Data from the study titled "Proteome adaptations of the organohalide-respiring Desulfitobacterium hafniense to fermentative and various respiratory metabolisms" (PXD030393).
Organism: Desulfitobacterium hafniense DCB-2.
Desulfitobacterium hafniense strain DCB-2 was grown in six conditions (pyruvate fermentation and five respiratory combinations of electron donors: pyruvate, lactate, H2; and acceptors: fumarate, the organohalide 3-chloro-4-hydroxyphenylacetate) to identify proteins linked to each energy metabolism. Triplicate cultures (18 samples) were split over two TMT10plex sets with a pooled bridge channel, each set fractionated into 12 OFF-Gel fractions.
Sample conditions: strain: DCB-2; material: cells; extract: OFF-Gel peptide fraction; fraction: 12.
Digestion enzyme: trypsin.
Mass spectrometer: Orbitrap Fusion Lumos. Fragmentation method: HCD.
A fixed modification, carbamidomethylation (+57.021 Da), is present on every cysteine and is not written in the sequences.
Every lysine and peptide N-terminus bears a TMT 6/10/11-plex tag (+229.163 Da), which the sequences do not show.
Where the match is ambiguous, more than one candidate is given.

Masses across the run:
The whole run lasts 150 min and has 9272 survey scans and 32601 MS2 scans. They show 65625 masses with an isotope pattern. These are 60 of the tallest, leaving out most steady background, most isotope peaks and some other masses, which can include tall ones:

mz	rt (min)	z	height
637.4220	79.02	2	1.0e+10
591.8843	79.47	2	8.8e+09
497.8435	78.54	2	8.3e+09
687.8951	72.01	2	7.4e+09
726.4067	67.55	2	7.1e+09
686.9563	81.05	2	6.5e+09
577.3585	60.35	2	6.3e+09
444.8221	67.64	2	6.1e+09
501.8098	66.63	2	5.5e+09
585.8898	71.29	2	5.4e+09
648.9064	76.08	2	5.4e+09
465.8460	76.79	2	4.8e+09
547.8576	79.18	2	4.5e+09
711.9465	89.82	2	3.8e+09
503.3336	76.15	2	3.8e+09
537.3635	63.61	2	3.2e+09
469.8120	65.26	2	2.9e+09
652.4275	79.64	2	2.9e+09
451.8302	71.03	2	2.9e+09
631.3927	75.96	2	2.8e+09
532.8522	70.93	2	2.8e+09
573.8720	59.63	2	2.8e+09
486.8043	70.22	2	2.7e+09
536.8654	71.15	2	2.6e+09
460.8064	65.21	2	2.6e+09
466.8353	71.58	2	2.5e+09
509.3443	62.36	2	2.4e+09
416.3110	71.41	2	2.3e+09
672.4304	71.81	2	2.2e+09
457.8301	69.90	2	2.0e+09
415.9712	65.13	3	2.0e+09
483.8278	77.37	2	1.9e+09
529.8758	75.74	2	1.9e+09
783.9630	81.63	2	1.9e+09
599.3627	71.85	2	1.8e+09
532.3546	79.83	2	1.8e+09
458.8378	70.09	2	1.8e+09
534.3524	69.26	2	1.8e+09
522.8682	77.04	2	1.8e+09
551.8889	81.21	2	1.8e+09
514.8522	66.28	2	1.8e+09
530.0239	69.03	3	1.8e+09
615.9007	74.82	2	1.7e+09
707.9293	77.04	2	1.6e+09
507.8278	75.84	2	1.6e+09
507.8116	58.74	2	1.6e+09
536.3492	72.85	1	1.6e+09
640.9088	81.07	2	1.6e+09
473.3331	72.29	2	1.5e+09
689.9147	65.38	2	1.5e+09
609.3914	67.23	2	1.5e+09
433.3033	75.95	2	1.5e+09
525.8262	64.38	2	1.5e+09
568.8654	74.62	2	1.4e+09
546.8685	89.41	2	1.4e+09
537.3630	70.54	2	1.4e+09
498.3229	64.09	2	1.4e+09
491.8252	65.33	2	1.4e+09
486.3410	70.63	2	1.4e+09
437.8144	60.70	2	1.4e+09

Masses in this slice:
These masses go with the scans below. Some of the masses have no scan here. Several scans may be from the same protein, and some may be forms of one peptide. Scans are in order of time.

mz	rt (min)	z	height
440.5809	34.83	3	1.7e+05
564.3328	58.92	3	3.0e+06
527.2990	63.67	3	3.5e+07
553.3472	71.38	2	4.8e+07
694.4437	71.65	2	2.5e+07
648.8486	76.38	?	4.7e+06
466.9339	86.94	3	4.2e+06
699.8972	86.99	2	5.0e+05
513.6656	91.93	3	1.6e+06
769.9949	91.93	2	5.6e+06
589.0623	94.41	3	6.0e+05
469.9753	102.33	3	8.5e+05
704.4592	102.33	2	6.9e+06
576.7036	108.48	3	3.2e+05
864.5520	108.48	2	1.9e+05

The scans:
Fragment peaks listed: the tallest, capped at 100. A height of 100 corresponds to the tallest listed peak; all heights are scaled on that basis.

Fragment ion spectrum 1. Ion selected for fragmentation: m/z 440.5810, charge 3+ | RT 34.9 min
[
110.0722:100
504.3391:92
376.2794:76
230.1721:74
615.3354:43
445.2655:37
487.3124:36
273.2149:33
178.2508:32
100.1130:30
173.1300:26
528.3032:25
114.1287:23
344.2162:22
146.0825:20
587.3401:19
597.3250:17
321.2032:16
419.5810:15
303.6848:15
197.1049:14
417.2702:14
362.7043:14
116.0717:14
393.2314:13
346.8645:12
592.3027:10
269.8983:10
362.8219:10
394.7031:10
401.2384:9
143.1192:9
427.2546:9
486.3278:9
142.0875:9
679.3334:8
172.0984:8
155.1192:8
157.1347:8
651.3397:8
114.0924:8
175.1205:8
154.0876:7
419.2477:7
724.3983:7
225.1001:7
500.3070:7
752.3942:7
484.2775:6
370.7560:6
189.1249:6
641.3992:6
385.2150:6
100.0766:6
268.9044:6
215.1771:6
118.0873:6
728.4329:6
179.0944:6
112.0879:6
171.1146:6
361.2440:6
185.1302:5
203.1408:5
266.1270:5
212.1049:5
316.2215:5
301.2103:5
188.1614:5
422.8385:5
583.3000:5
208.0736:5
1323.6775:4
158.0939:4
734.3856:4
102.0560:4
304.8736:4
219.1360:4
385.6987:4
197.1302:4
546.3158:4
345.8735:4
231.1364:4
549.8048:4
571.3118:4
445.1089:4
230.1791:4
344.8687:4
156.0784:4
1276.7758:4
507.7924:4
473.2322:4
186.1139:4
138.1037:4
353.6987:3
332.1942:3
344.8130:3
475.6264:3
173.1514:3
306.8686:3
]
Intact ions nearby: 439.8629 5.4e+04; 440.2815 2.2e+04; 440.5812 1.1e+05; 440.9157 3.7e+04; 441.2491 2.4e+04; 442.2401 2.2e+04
Ion assignments:
y1	376.2794
y2	504.3391
y3	641.3992
y3++	321.2032
y4	728.4329
b1	344.2162
b2	445.2655
b3	592.3027
b4	679.3334
y2-H2O	486.3278
y2-NH3	487.3124
b2-H2O	427.2546
b3-CH4SO	528.3032
b4-CH4SO	615.3354
b5-CH4SO	752.3942
a1	316.2215
a2	417.2702
a4	651.3397
p-CH4SO+++	419.2477
imm. H	110.0722
whole tag	230.1721
What it could be: {"NTM[Oxidation]SHQK": "99%"}
From: Cysteine--tRNA ligase (cysS, B8G1U2)

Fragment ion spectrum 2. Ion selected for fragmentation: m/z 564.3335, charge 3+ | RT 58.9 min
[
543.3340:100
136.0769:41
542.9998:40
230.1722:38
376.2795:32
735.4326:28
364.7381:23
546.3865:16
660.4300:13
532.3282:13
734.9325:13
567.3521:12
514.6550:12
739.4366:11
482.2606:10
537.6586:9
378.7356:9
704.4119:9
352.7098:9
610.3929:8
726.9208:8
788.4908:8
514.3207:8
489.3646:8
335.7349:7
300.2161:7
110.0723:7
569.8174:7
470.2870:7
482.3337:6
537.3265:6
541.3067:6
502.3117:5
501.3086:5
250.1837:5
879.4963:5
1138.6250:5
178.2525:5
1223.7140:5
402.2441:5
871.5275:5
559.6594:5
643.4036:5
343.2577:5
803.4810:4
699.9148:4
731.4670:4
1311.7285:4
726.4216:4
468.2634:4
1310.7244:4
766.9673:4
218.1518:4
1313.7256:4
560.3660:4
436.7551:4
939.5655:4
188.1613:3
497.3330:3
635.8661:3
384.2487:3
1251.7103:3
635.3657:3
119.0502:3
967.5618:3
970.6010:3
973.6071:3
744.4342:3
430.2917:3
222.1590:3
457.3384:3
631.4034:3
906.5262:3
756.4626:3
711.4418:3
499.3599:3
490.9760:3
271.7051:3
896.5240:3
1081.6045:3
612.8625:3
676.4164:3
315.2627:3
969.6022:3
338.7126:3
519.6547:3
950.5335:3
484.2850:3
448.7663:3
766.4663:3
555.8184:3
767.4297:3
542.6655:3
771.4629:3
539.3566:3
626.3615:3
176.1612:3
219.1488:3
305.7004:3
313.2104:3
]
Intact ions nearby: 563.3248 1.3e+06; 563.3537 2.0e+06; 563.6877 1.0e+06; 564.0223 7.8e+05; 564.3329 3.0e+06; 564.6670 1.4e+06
Ion assignments:
y1	376.2795
y2	489.3646
y3	546.3865
y4	660.4300
y5	731.4670
y6	788.4908
y7++	468.2634
b1	343.2577
b2	499.3599
b2++	250.1837
b4	756.4626
b4++	378.7356
y4-NH3	643.4036
y6-NH3	771.4629
y7-CH4SO	871.5275
b2-NH3	482.3337
b3-NH3	610.3929
b3-NH3++	305.7004
b4-NH3	739.4366
b6-CH4SO	896.5240
b7-CH4SO	967.5618
b8-CH4SO	1081.6045
b9-CH4SO	1138.6250
b10-CH4SO	1251.7103
a1	315.2627
p-CH4SO+++	542.9998
whole tag	230.1722
What it could be: {"LRQEM[Oxidation]GANGLK": "99%"}
From: Glycosyl transferase group 1 (Dhaf_4496, B8FWJ9)

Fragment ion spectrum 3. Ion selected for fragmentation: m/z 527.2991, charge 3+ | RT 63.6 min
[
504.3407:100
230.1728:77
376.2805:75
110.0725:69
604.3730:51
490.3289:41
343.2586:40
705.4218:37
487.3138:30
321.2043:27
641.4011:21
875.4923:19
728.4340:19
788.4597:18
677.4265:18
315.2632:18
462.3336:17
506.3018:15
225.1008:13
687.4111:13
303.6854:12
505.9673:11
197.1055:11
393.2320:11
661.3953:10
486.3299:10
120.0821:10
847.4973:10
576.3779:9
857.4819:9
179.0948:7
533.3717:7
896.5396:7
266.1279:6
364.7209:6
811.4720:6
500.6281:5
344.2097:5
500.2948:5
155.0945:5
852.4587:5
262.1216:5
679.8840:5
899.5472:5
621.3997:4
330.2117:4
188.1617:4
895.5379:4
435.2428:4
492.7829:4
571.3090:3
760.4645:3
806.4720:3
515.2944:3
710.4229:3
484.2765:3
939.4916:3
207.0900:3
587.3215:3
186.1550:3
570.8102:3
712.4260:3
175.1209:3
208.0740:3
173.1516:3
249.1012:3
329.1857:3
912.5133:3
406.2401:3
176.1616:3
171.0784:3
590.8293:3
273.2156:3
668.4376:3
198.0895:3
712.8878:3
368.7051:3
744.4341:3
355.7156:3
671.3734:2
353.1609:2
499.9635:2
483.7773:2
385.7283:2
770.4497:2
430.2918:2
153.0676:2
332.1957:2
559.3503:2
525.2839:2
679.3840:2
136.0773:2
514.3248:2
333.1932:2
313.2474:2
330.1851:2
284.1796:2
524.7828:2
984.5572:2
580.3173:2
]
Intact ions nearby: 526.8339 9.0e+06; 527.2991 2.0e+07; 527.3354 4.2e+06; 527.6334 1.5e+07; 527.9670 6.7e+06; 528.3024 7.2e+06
Relative to scan 1, this peptide measures about 260.15 Da heavier. Shared peaks include scan 1's y1, y2, y3, y3++ and y4. Shifted by that mass: that scan's b1 to 604.3730 (b3 here), b2 to 705.4218 (b4 here), b3 to 852.4587 (b5 here), b4 to 939.4916 (b6 here).
Ion assignments:
y1	376.2805
y2	504.3407
y3	641.4011
y3++	321.2043
y4	728.4340
y4++	364.7209
b1	343.2586
b2	490.3289
b3	604.3730
b4	705.4218
b5	852.4587
b6	939.4916
y2-H2O	486.3299
y2-NH3	487.3138
y4-H2O	710.4229
y4-H2O++	355.7156
y5-CH4SO	811.4720
b4-H2O	687.4111
b5-CH4SO	788.4597
b6-CH4SO	875.4923
a1	315.2632
a2	462.3336
a3	576.3779
a4	677.4265
p-CH4SO+++	505.9673
SH-CO internal	197.1055
SH-H2O internal	207.0900
SH internal	225.1008
FN internal	262.1216
HQ internal	266.1279
SHQ internal	353.1609
imm. H	110.0725
imm. F	120.0821
whole tag	230.1728
p-CH4SO+++ isotope	506.3018
What it could be: {"LFNTM[Oxidation]SHQK": "99%"}
From: Cysteine--tRNA ligase (cysS, B8G1U2)

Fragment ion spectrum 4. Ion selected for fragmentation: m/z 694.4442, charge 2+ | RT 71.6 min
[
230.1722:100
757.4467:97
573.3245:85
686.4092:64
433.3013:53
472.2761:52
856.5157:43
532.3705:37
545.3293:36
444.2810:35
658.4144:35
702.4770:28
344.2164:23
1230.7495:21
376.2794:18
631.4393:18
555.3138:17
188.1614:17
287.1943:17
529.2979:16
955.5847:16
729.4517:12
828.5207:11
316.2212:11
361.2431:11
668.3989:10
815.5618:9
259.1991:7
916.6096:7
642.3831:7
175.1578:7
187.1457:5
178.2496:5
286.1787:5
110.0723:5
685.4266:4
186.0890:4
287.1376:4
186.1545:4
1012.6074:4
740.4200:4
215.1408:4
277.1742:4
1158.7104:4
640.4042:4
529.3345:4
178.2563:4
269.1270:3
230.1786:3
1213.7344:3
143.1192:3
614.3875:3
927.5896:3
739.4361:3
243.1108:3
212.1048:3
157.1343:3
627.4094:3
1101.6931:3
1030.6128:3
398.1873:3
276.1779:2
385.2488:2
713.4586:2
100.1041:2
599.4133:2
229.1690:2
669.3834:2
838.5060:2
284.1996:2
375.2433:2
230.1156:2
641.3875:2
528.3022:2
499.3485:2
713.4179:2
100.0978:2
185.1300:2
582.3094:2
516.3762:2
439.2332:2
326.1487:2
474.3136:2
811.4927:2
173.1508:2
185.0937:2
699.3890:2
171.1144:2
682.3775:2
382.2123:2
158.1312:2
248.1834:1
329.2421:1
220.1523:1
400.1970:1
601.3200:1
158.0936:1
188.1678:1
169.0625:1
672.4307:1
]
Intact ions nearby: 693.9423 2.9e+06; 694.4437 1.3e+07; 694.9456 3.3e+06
Ion assignments:
y1	376.2794
y2	433.3013
y3	532.3705
y4	631.4393
y5	702.4770
y6	815.5618
y7	916.6096
y9	1101.6931
b1	287.1943
b2	344.2164
b3	472.2761
b4	573.3245
b5	686.4092
b6	757.4467
b7	856.5157
b8	955.5847
b9	1012.6074
b4-H2O	555.3138
b5-H2O	668.3989
b5-NH3	669.3834
b6-H2O	739.4361
b6-NH3	740.4200
b7-H2O	838.5060
a1	259.1991
a2	316.2212
a3	444.2810
a4	545.3293
a5	658.4144
a6	729.4517
a7	828.5207
a8	927.5896
AV-CO internal	143.1192
IA-CO internal	157.1343
GQ-CO internal	158.0936
AV internal	171.1144
IA internal	185.1300
GQ internal	186.0890
TI-CO internal	187.1457
QT-H2O internal	212.1048
TI internal	215.1408
QT internal	230.1156
GQT-H2O internal	269.1270
IAV internal	284.1996
TIA internal	286.1787
GQT internal	287.1376
TIAV internal	385.2488
whole tag	230.1722
What it could be: {"GGQTIAVVGK": "99%"}
From: ABC transporter related (Dhaf_0340, B8G1N4)

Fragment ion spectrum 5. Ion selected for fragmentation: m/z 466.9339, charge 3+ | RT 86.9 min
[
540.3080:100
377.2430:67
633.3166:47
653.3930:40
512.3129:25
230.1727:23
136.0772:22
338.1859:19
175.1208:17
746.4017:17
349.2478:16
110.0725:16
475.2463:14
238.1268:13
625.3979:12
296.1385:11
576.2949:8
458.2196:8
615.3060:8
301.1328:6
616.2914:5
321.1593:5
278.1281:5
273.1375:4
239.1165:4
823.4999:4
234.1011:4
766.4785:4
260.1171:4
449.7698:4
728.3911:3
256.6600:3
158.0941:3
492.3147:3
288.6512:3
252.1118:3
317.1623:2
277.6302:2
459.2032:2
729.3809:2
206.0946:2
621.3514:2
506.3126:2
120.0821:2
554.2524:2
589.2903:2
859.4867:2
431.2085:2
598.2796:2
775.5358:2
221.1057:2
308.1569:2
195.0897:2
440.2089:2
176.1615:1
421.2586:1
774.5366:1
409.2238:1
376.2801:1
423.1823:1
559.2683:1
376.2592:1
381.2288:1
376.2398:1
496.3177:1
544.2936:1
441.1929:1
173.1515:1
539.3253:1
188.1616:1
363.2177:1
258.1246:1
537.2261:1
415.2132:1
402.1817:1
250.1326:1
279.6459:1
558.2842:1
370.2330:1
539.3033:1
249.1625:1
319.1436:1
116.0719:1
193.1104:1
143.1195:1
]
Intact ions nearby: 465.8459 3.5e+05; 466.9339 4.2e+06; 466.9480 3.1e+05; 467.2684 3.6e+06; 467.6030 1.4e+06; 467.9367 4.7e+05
Ion assignments:
y1	175.1208
y2	338.1859
y3	475.2463
y3++	238.1268
y4	576.2949
y4++	288.6512
y5	633.3166
y5++	317.1623
y6	746.4017
y7	859.4867
b1	377.2430
b2	540.3080
b3	653.3930
b4	766.4785
b5	823.4999
y1-NH3	158.0941
y2-NH3	321.1593
y3-NH3	458.2196
y4-H2O	558.2842
y4-NH3	559.2683
y4-H2O++	279.6459
y5-H2O	615.3060
y5-NH3	616.2914
y5-H2O++	308.1569
y6-H2O	728.3911
y6-NH3	729.3809
a1	349.2478
a2	512.3129
a3	625.3979
TH-H2O internal	221.1057
TH internal	239.1165
HY-CO internal	273.1375
GTH-H2O internal	278.1281
GTH internal	296.1385
HY internal	301.1328
THY internal	402.1817
LGTH internal	409.2238
GTHY internal	459.2032
imm. H	110.0725
imm. F	120.0821
imm. Y	136.0772
whole tag	230.1727
What it could be: {"FYLLGTHYR": "99%"}
From: Cysteine--tRNA ligase (cysS, B8G1U2)

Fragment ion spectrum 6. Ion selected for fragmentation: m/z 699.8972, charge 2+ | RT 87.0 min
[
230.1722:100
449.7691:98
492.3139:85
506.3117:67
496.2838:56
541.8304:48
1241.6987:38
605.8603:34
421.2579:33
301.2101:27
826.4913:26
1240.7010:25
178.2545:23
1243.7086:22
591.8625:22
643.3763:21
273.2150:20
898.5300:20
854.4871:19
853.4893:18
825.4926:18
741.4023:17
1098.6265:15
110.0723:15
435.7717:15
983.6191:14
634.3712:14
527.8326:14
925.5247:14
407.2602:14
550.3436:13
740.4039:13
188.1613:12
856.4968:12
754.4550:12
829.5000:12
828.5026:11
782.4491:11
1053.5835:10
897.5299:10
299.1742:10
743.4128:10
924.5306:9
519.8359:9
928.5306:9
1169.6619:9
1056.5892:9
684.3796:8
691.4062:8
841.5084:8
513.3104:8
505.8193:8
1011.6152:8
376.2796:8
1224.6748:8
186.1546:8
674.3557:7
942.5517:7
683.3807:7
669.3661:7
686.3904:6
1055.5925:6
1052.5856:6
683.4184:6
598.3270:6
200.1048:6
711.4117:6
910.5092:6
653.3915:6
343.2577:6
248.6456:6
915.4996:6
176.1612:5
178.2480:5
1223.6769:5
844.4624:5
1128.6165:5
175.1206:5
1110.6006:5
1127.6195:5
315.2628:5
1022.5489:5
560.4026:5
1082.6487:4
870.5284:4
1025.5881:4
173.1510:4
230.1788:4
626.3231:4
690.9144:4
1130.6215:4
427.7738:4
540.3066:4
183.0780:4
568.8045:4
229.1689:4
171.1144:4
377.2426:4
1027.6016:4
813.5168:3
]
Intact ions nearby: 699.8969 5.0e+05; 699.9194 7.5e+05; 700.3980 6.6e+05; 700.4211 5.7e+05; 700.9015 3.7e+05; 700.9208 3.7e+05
The same neutral mass as scan 5, in a different charge state and at about the same time. Shared peaks include scan 5's b1, b2, b3 and y1.
Ion assignments:
y1	175.1206
y8	1022.5489
b1	377.2426
b2	540.3066
b3	653.3915
b8	1224.6748
imm. H	110.0723
whole tag	230.1722
What it could be: {"FYLLGTHYR": "90%"}
From: Cysteine--tRNA ligase (cysS, B8G1U2)

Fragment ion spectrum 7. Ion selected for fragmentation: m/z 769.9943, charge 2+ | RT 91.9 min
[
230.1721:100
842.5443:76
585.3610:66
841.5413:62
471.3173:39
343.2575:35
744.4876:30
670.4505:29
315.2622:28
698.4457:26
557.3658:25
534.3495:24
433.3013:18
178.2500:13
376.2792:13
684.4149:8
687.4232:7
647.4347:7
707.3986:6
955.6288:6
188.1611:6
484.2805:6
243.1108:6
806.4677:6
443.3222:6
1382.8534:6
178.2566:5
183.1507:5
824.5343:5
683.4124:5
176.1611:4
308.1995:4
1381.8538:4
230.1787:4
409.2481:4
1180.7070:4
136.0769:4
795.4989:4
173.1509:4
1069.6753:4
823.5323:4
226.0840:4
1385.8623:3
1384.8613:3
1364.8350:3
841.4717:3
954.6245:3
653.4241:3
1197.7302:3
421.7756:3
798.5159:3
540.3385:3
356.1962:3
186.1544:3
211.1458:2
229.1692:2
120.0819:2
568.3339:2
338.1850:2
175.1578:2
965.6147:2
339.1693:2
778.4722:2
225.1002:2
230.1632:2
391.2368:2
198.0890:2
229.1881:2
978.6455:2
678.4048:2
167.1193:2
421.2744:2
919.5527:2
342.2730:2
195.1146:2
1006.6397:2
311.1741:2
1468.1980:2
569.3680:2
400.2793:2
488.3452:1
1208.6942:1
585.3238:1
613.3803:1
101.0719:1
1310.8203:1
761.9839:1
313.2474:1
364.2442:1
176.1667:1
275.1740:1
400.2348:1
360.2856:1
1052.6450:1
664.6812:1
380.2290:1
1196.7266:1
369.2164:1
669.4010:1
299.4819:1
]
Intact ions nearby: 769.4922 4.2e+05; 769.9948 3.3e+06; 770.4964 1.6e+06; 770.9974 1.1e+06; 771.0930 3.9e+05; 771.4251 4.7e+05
Ion assignments:
y1	376.2792
y2	433.3013
y3	534.3495
y4	647.4347
y5	744.4876
y6	841.5413
y6++	421.2744
y7	954.6245
y9	1196.7266
b1	343.2575
b2	471.3173
b3	585.3610
b4	698.4457
b5	795.4989
y6-H2O	823.5323
b3-NH3	568.3339
b5-NH3	778.4722
a1	315.2622
a2	443.3222
a3	557.3658
a4	670.4505
PP-CO internal	167.1193
LP-CO internal	183.1507
PP internal	195.1146
LP internal	211.1458
QN internal	243.1108
LPP internal	308.1995
QNL internal	356.1962
PLTG internal	369.2164
PPLT internal	409.2481
imm. Q	101.0719
whole tag	230.1721
What it could be: {"IQNLPPLTGK": "99%"}
From: GHMP kinase (Dhaf_1308, B8G246)

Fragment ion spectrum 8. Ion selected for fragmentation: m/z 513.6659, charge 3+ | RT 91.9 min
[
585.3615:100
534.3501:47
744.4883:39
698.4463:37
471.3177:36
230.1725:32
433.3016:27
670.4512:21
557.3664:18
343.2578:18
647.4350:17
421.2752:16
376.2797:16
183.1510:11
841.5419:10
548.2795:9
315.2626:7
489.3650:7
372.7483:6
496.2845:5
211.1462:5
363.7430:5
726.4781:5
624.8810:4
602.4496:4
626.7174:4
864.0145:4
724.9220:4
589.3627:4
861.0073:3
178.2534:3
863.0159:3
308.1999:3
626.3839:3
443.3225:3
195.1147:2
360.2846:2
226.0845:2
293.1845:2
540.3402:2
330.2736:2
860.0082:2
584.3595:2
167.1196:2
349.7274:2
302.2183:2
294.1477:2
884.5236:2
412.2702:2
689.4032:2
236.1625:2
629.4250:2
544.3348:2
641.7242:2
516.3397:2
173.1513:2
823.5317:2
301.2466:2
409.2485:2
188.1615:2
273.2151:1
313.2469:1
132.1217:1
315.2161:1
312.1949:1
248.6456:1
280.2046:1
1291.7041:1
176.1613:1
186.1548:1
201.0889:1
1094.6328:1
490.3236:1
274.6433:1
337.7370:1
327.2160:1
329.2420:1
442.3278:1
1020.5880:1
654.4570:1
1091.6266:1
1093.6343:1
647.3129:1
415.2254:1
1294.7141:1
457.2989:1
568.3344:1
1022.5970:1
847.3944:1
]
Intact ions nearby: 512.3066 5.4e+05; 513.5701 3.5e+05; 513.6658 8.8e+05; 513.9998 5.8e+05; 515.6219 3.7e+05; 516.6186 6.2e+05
The same neutral mass as scan 7, at another charge and at about the same time. The peaks in common include that scan's b4, y1, y2, y3, y4, y5, y6 and y6++.
Ion assignments:
y1	376.2797
y2	433.3016
y3	534.3501
y4	647.4350
y5	744.4883
y5++	372.7483
y6	841.5419
y6++	421.2752
b1	343.2578
b2	471.3177
b3	585.3615
b4	698.4463
y3-H2O	516.3397
y4-H2O	629.4250
y4-H2O++	315.2161
y5-H2O	726.4781
y5-H2O++	363.7430
y6-H2O	823.5317
y6-H2O++	412.2702
b3-NH3	568.3344
a1	315.2626
a2	443.3225
a3	557.3664
a4	670.4512
PP-CO internal	167.1196
LP-CO internal	183.1510
PP internal	195.1147
LP internal	211.1462
LPP internal	308.1999
PLT internal	312.1949
PPLT internal	409.2485
whole tag	230.1725
What it could be: {"IQNLPPLTGK": "99%"}
From: GHMP kinase (Dhaf_1308, B8G246)

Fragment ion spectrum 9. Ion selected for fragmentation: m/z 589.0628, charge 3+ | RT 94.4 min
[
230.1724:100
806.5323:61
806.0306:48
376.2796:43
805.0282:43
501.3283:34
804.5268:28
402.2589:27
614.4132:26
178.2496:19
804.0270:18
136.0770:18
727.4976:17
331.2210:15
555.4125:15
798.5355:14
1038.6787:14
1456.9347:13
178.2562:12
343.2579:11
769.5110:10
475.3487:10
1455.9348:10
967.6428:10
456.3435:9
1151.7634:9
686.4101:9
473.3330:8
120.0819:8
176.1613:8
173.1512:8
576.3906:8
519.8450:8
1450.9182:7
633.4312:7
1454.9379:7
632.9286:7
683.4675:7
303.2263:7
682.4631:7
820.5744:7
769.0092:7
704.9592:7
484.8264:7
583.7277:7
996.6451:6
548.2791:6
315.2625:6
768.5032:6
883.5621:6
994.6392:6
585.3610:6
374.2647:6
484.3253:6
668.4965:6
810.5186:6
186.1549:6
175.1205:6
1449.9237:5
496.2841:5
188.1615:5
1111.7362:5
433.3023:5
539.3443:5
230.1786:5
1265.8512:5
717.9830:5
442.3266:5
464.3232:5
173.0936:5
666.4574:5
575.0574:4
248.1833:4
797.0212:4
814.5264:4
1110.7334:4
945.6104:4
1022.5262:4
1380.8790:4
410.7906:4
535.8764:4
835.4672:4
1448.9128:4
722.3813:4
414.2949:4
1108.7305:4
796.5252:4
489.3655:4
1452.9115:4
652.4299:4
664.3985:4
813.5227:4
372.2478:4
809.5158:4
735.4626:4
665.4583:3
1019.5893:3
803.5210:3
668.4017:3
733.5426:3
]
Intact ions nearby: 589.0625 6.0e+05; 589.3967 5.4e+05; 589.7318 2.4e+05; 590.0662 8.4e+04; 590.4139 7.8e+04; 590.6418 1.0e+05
Ion assignments:
y1	376.2796
y2	733.5426
y3	820.5744
y3++	410.7906
y4	967.6428
y4++	484.3253
y5	1038.6787
y5++	519.8450
y6	1151.7634
y6++	576.3906
y7++	632.9286
y8++	682.4631
y9++	717.9830
b1	331.2210
b2	402.2589
b3	501.3283
b4	614.4132
b5	727.4976
b6	798.5355
b7	945.6104
a1	303.2263
a2	374.2647
a3	473.3330
imm. F	120.0819
whole tag	230.1724
y4++ isotope	484.8264
y7++ isotope	633.4312
What it could be: {"TAVILAFSKK": "99%"}
From: [methyl-Co(III) glycine betaine-specific corrinoid protein]--tetrahydrofolate methyltransferase (mtgA, Q24SP6)

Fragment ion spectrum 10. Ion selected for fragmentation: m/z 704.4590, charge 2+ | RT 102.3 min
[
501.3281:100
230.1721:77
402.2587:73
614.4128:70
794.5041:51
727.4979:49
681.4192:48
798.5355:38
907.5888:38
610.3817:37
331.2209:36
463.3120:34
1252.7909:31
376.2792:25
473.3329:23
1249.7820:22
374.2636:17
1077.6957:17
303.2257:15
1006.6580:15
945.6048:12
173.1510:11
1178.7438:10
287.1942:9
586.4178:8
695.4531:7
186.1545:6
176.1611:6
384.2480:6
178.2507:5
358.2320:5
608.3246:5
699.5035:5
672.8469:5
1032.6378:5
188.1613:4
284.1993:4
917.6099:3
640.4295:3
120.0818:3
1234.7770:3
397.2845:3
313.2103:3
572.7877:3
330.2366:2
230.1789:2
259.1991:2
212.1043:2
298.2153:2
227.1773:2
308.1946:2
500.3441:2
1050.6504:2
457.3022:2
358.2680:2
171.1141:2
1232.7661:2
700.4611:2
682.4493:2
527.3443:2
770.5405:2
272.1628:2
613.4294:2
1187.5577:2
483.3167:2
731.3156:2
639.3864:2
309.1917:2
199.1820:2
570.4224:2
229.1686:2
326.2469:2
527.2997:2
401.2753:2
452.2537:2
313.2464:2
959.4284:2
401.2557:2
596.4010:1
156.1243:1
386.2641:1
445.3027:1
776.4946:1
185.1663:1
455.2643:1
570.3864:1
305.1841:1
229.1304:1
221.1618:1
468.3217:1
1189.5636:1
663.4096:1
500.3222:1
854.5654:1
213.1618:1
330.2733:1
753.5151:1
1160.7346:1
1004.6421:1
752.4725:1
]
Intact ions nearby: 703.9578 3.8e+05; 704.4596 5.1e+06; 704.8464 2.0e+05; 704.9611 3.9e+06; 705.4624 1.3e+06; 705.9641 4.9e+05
Compared with scan 9, this peptide measures about 357.26 Da lighter. The peaks in common include scan 9's b1, b2, b3, b4, b5, b6, b7 and y1. Shifted by that mass: scan 9's y3 to 463.3120 (y2 here), y4 to 610.3817 (y3 here), y5 to 681.4192 (y4 here), y6 to 794.5041 (y5 here).
Ion assignments:
y1	376.2792
y2	463.3120
y3	610.3817
y4	681.4192
y5	794.5041
y6	907.5888
y7	1006.6580
y8	1077.6957
b1	331.2209
b2	402.2587
b3	501.3281
b4	614.4128
b5	727.4979
b6	798.5355
b7	945.6048
b8	1032.6378
y1-H2O	358.2680
y2-H2O	445.3027
y4-H2O	663.4096
y5-H2O	776.4946
b2-H2O	384.2480
b3-H2O	483.3167
b4-H2O	596.4010
a1	303.2257
a2	374.2636
a3	473.3329
a4	586.4178
a5	699.5035
a6	770.5405
a7	917.6099
a8	1004.6421
p-H2O++	695.4531
AV internal	171.1141
VI-CO internal	185.1663
IL-CO internal	199.1820
VI internal	213.1618
IL internal	227.1773
AVI internal	284.1993
ILA internal	298.2153
VIL internal	326.2469
AVIL internal	397.2845
imm. F	120.0818
whole tag	230.1721
What it could be: {"TAVILAFSK": "99%"}
From: [methyl-Co(III) glycine betaine-specific corrinoid protein]--tetrahydrofolate methyltransferase (mtgA, Q24SP6)

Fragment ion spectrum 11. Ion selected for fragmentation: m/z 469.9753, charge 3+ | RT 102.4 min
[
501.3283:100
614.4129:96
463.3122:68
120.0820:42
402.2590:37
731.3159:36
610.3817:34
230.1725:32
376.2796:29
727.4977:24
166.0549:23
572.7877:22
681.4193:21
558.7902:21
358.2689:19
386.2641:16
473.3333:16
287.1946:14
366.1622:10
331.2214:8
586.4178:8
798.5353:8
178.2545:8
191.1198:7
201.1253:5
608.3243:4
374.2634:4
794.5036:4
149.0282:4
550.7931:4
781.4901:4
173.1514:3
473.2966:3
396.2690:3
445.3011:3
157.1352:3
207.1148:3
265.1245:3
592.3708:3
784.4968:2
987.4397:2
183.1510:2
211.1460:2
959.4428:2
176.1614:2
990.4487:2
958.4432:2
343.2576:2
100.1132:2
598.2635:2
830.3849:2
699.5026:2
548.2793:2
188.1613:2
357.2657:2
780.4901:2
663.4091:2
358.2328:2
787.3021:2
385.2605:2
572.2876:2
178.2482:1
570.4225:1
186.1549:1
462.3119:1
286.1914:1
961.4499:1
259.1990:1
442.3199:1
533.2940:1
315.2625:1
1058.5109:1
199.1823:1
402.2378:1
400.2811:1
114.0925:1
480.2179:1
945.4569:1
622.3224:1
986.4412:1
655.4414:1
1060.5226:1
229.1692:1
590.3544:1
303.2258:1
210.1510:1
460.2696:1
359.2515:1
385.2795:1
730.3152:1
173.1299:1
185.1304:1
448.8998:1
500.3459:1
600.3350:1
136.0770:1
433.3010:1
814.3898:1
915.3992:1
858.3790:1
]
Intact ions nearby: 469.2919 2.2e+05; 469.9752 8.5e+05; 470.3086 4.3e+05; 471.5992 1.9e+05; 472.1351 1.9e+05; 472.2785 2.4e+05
The same neutral mass as scan 10, at another charge and at about the same time. The peaks in common include scan 10's b4, b5, b6, y1, y2, y3, y4 and y5.
Ion assignments:
y1	376.2796
y2	463.3122
y3	610.3817
y4	681.4193
y5	794.5036
b1	331.2214
b2	402.2590
b3	501.3283
b4	614.4129
b5	727.4977
b6	798.5353
y1-H2O	358.2689
y1-NH3	359.2515
y2-H2O	445.3011
y3-H2O	592.3708
y4-H2O	663.4091
a1	303.2258
a2	374.2634
a3	473.3333
a4	586.4178
a5	699.5026
LA-CO internal	157.1352
LA internal	185.1304
imm. F	120.0820
whole tag	230.1725
What it could be: {"TAVILAFSK": "99%"}
From: [methyl-Co(III) glycine betaine-specific corrinoid protein]--tetrahydrofolate methyltransferase (mtgA, Q24SP6)

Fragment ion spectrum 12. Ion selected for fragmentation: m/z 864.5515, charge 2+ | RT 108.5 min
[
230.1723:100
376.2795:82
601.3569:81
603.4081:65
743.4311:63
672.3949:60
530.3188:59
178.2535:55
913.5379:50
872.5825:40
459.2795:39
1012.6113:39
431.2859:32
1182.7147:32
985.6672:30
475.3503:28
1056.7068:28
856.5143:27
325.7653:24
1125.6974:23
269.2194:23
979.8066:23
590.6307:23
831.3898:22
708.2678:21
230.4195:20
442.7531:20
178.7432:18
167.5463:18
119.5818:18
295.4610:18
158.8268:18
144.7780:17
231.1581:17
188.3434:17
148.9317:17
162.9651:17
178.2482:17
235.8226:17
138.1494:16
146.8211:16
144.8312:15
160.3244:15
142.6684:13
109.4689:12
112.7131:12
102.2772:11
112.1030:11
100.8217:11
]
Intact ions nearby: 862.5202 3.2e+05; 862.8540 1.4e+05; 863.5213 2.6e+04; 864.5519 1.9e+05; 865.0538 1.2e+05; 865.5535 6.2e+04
Ion assignments:
y1	376.2795
y2	475.3503
y4	603.4081
y7	872.5825
y8	985.6672
y9	1056.7068
b3	459.2795
b4	530.3188
b5	601.3569
b6	672.3949
b7	743.4311
b8	856.5143
b9	913.5379
b10	1012.6113
b11	1125.6974
b12	1182.7147
a3	431.2859
whole tag	230.1723
What it could be: {"TGAAAAALGVLGAVK": "99%"}
From: Reductive dehalogenase (Dhaf_0689, B8FVW7)

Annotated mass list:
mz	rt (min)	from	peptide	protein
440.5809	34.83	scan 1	NTM[Oxidation]SHQK	cysS
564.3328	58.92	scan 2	LRQEM[Oxidation]GANGLK	Glycosyl transferase group 1 (B8FWJ9)
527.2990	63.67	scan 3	LFNTM[Oxidation]SHQK	cysS
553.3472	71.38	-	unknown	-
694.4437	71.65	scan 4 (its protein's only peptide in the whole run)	GGQTIAVVGK	ABC transporter related (B8G1N4) (rests on one peptide)
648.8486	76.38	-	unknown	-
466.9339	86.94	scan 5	FYLLGTHYR	cysS
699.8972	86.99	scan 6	FYLLGTHYR	cysS
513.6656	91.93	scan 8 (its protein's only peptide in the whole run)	IQNLPPLTGK	GHMP kinase (B8G246) (rests on one peptide)
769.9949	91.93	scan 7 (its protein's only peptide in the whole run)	IQNLPPLTGK	GHMP kinase (B8G246) (rests on one peptide)
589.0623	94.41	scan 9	TAVILAFSKK	mtgA
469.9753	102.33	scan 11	TAVILAFSK	mtgA
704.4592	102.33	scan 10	TAVILAFSK	mtgA
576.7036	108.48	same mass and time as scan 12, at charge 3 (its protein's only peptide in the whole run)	TGAAAAALGVLGAVK	Reductive dehalogenase (B8FVW7) (rests on one peptide)
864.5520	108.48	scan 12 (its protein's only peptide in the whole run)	TGAAAAALGVLGAVK	Reductive dehalogenase (B8FVW7) (rests on one peptide)

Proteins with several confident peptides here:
- Scans 1, 3, 5 and 6: 3 peptides of Cysteine--tRNA ligase (cysS, B8G1U2). These scans cover residues 5-13 and 292-300 of its 477 residues.
- Scans 9, 10 and 11: 2 peptides of [methyl-Co(III) glycine betaine-specific corrinoid protein]--tetrahydrofolate methyltransferase (mtgA, Q24SP6). These scans cover residues 150-159 of its 306 residues.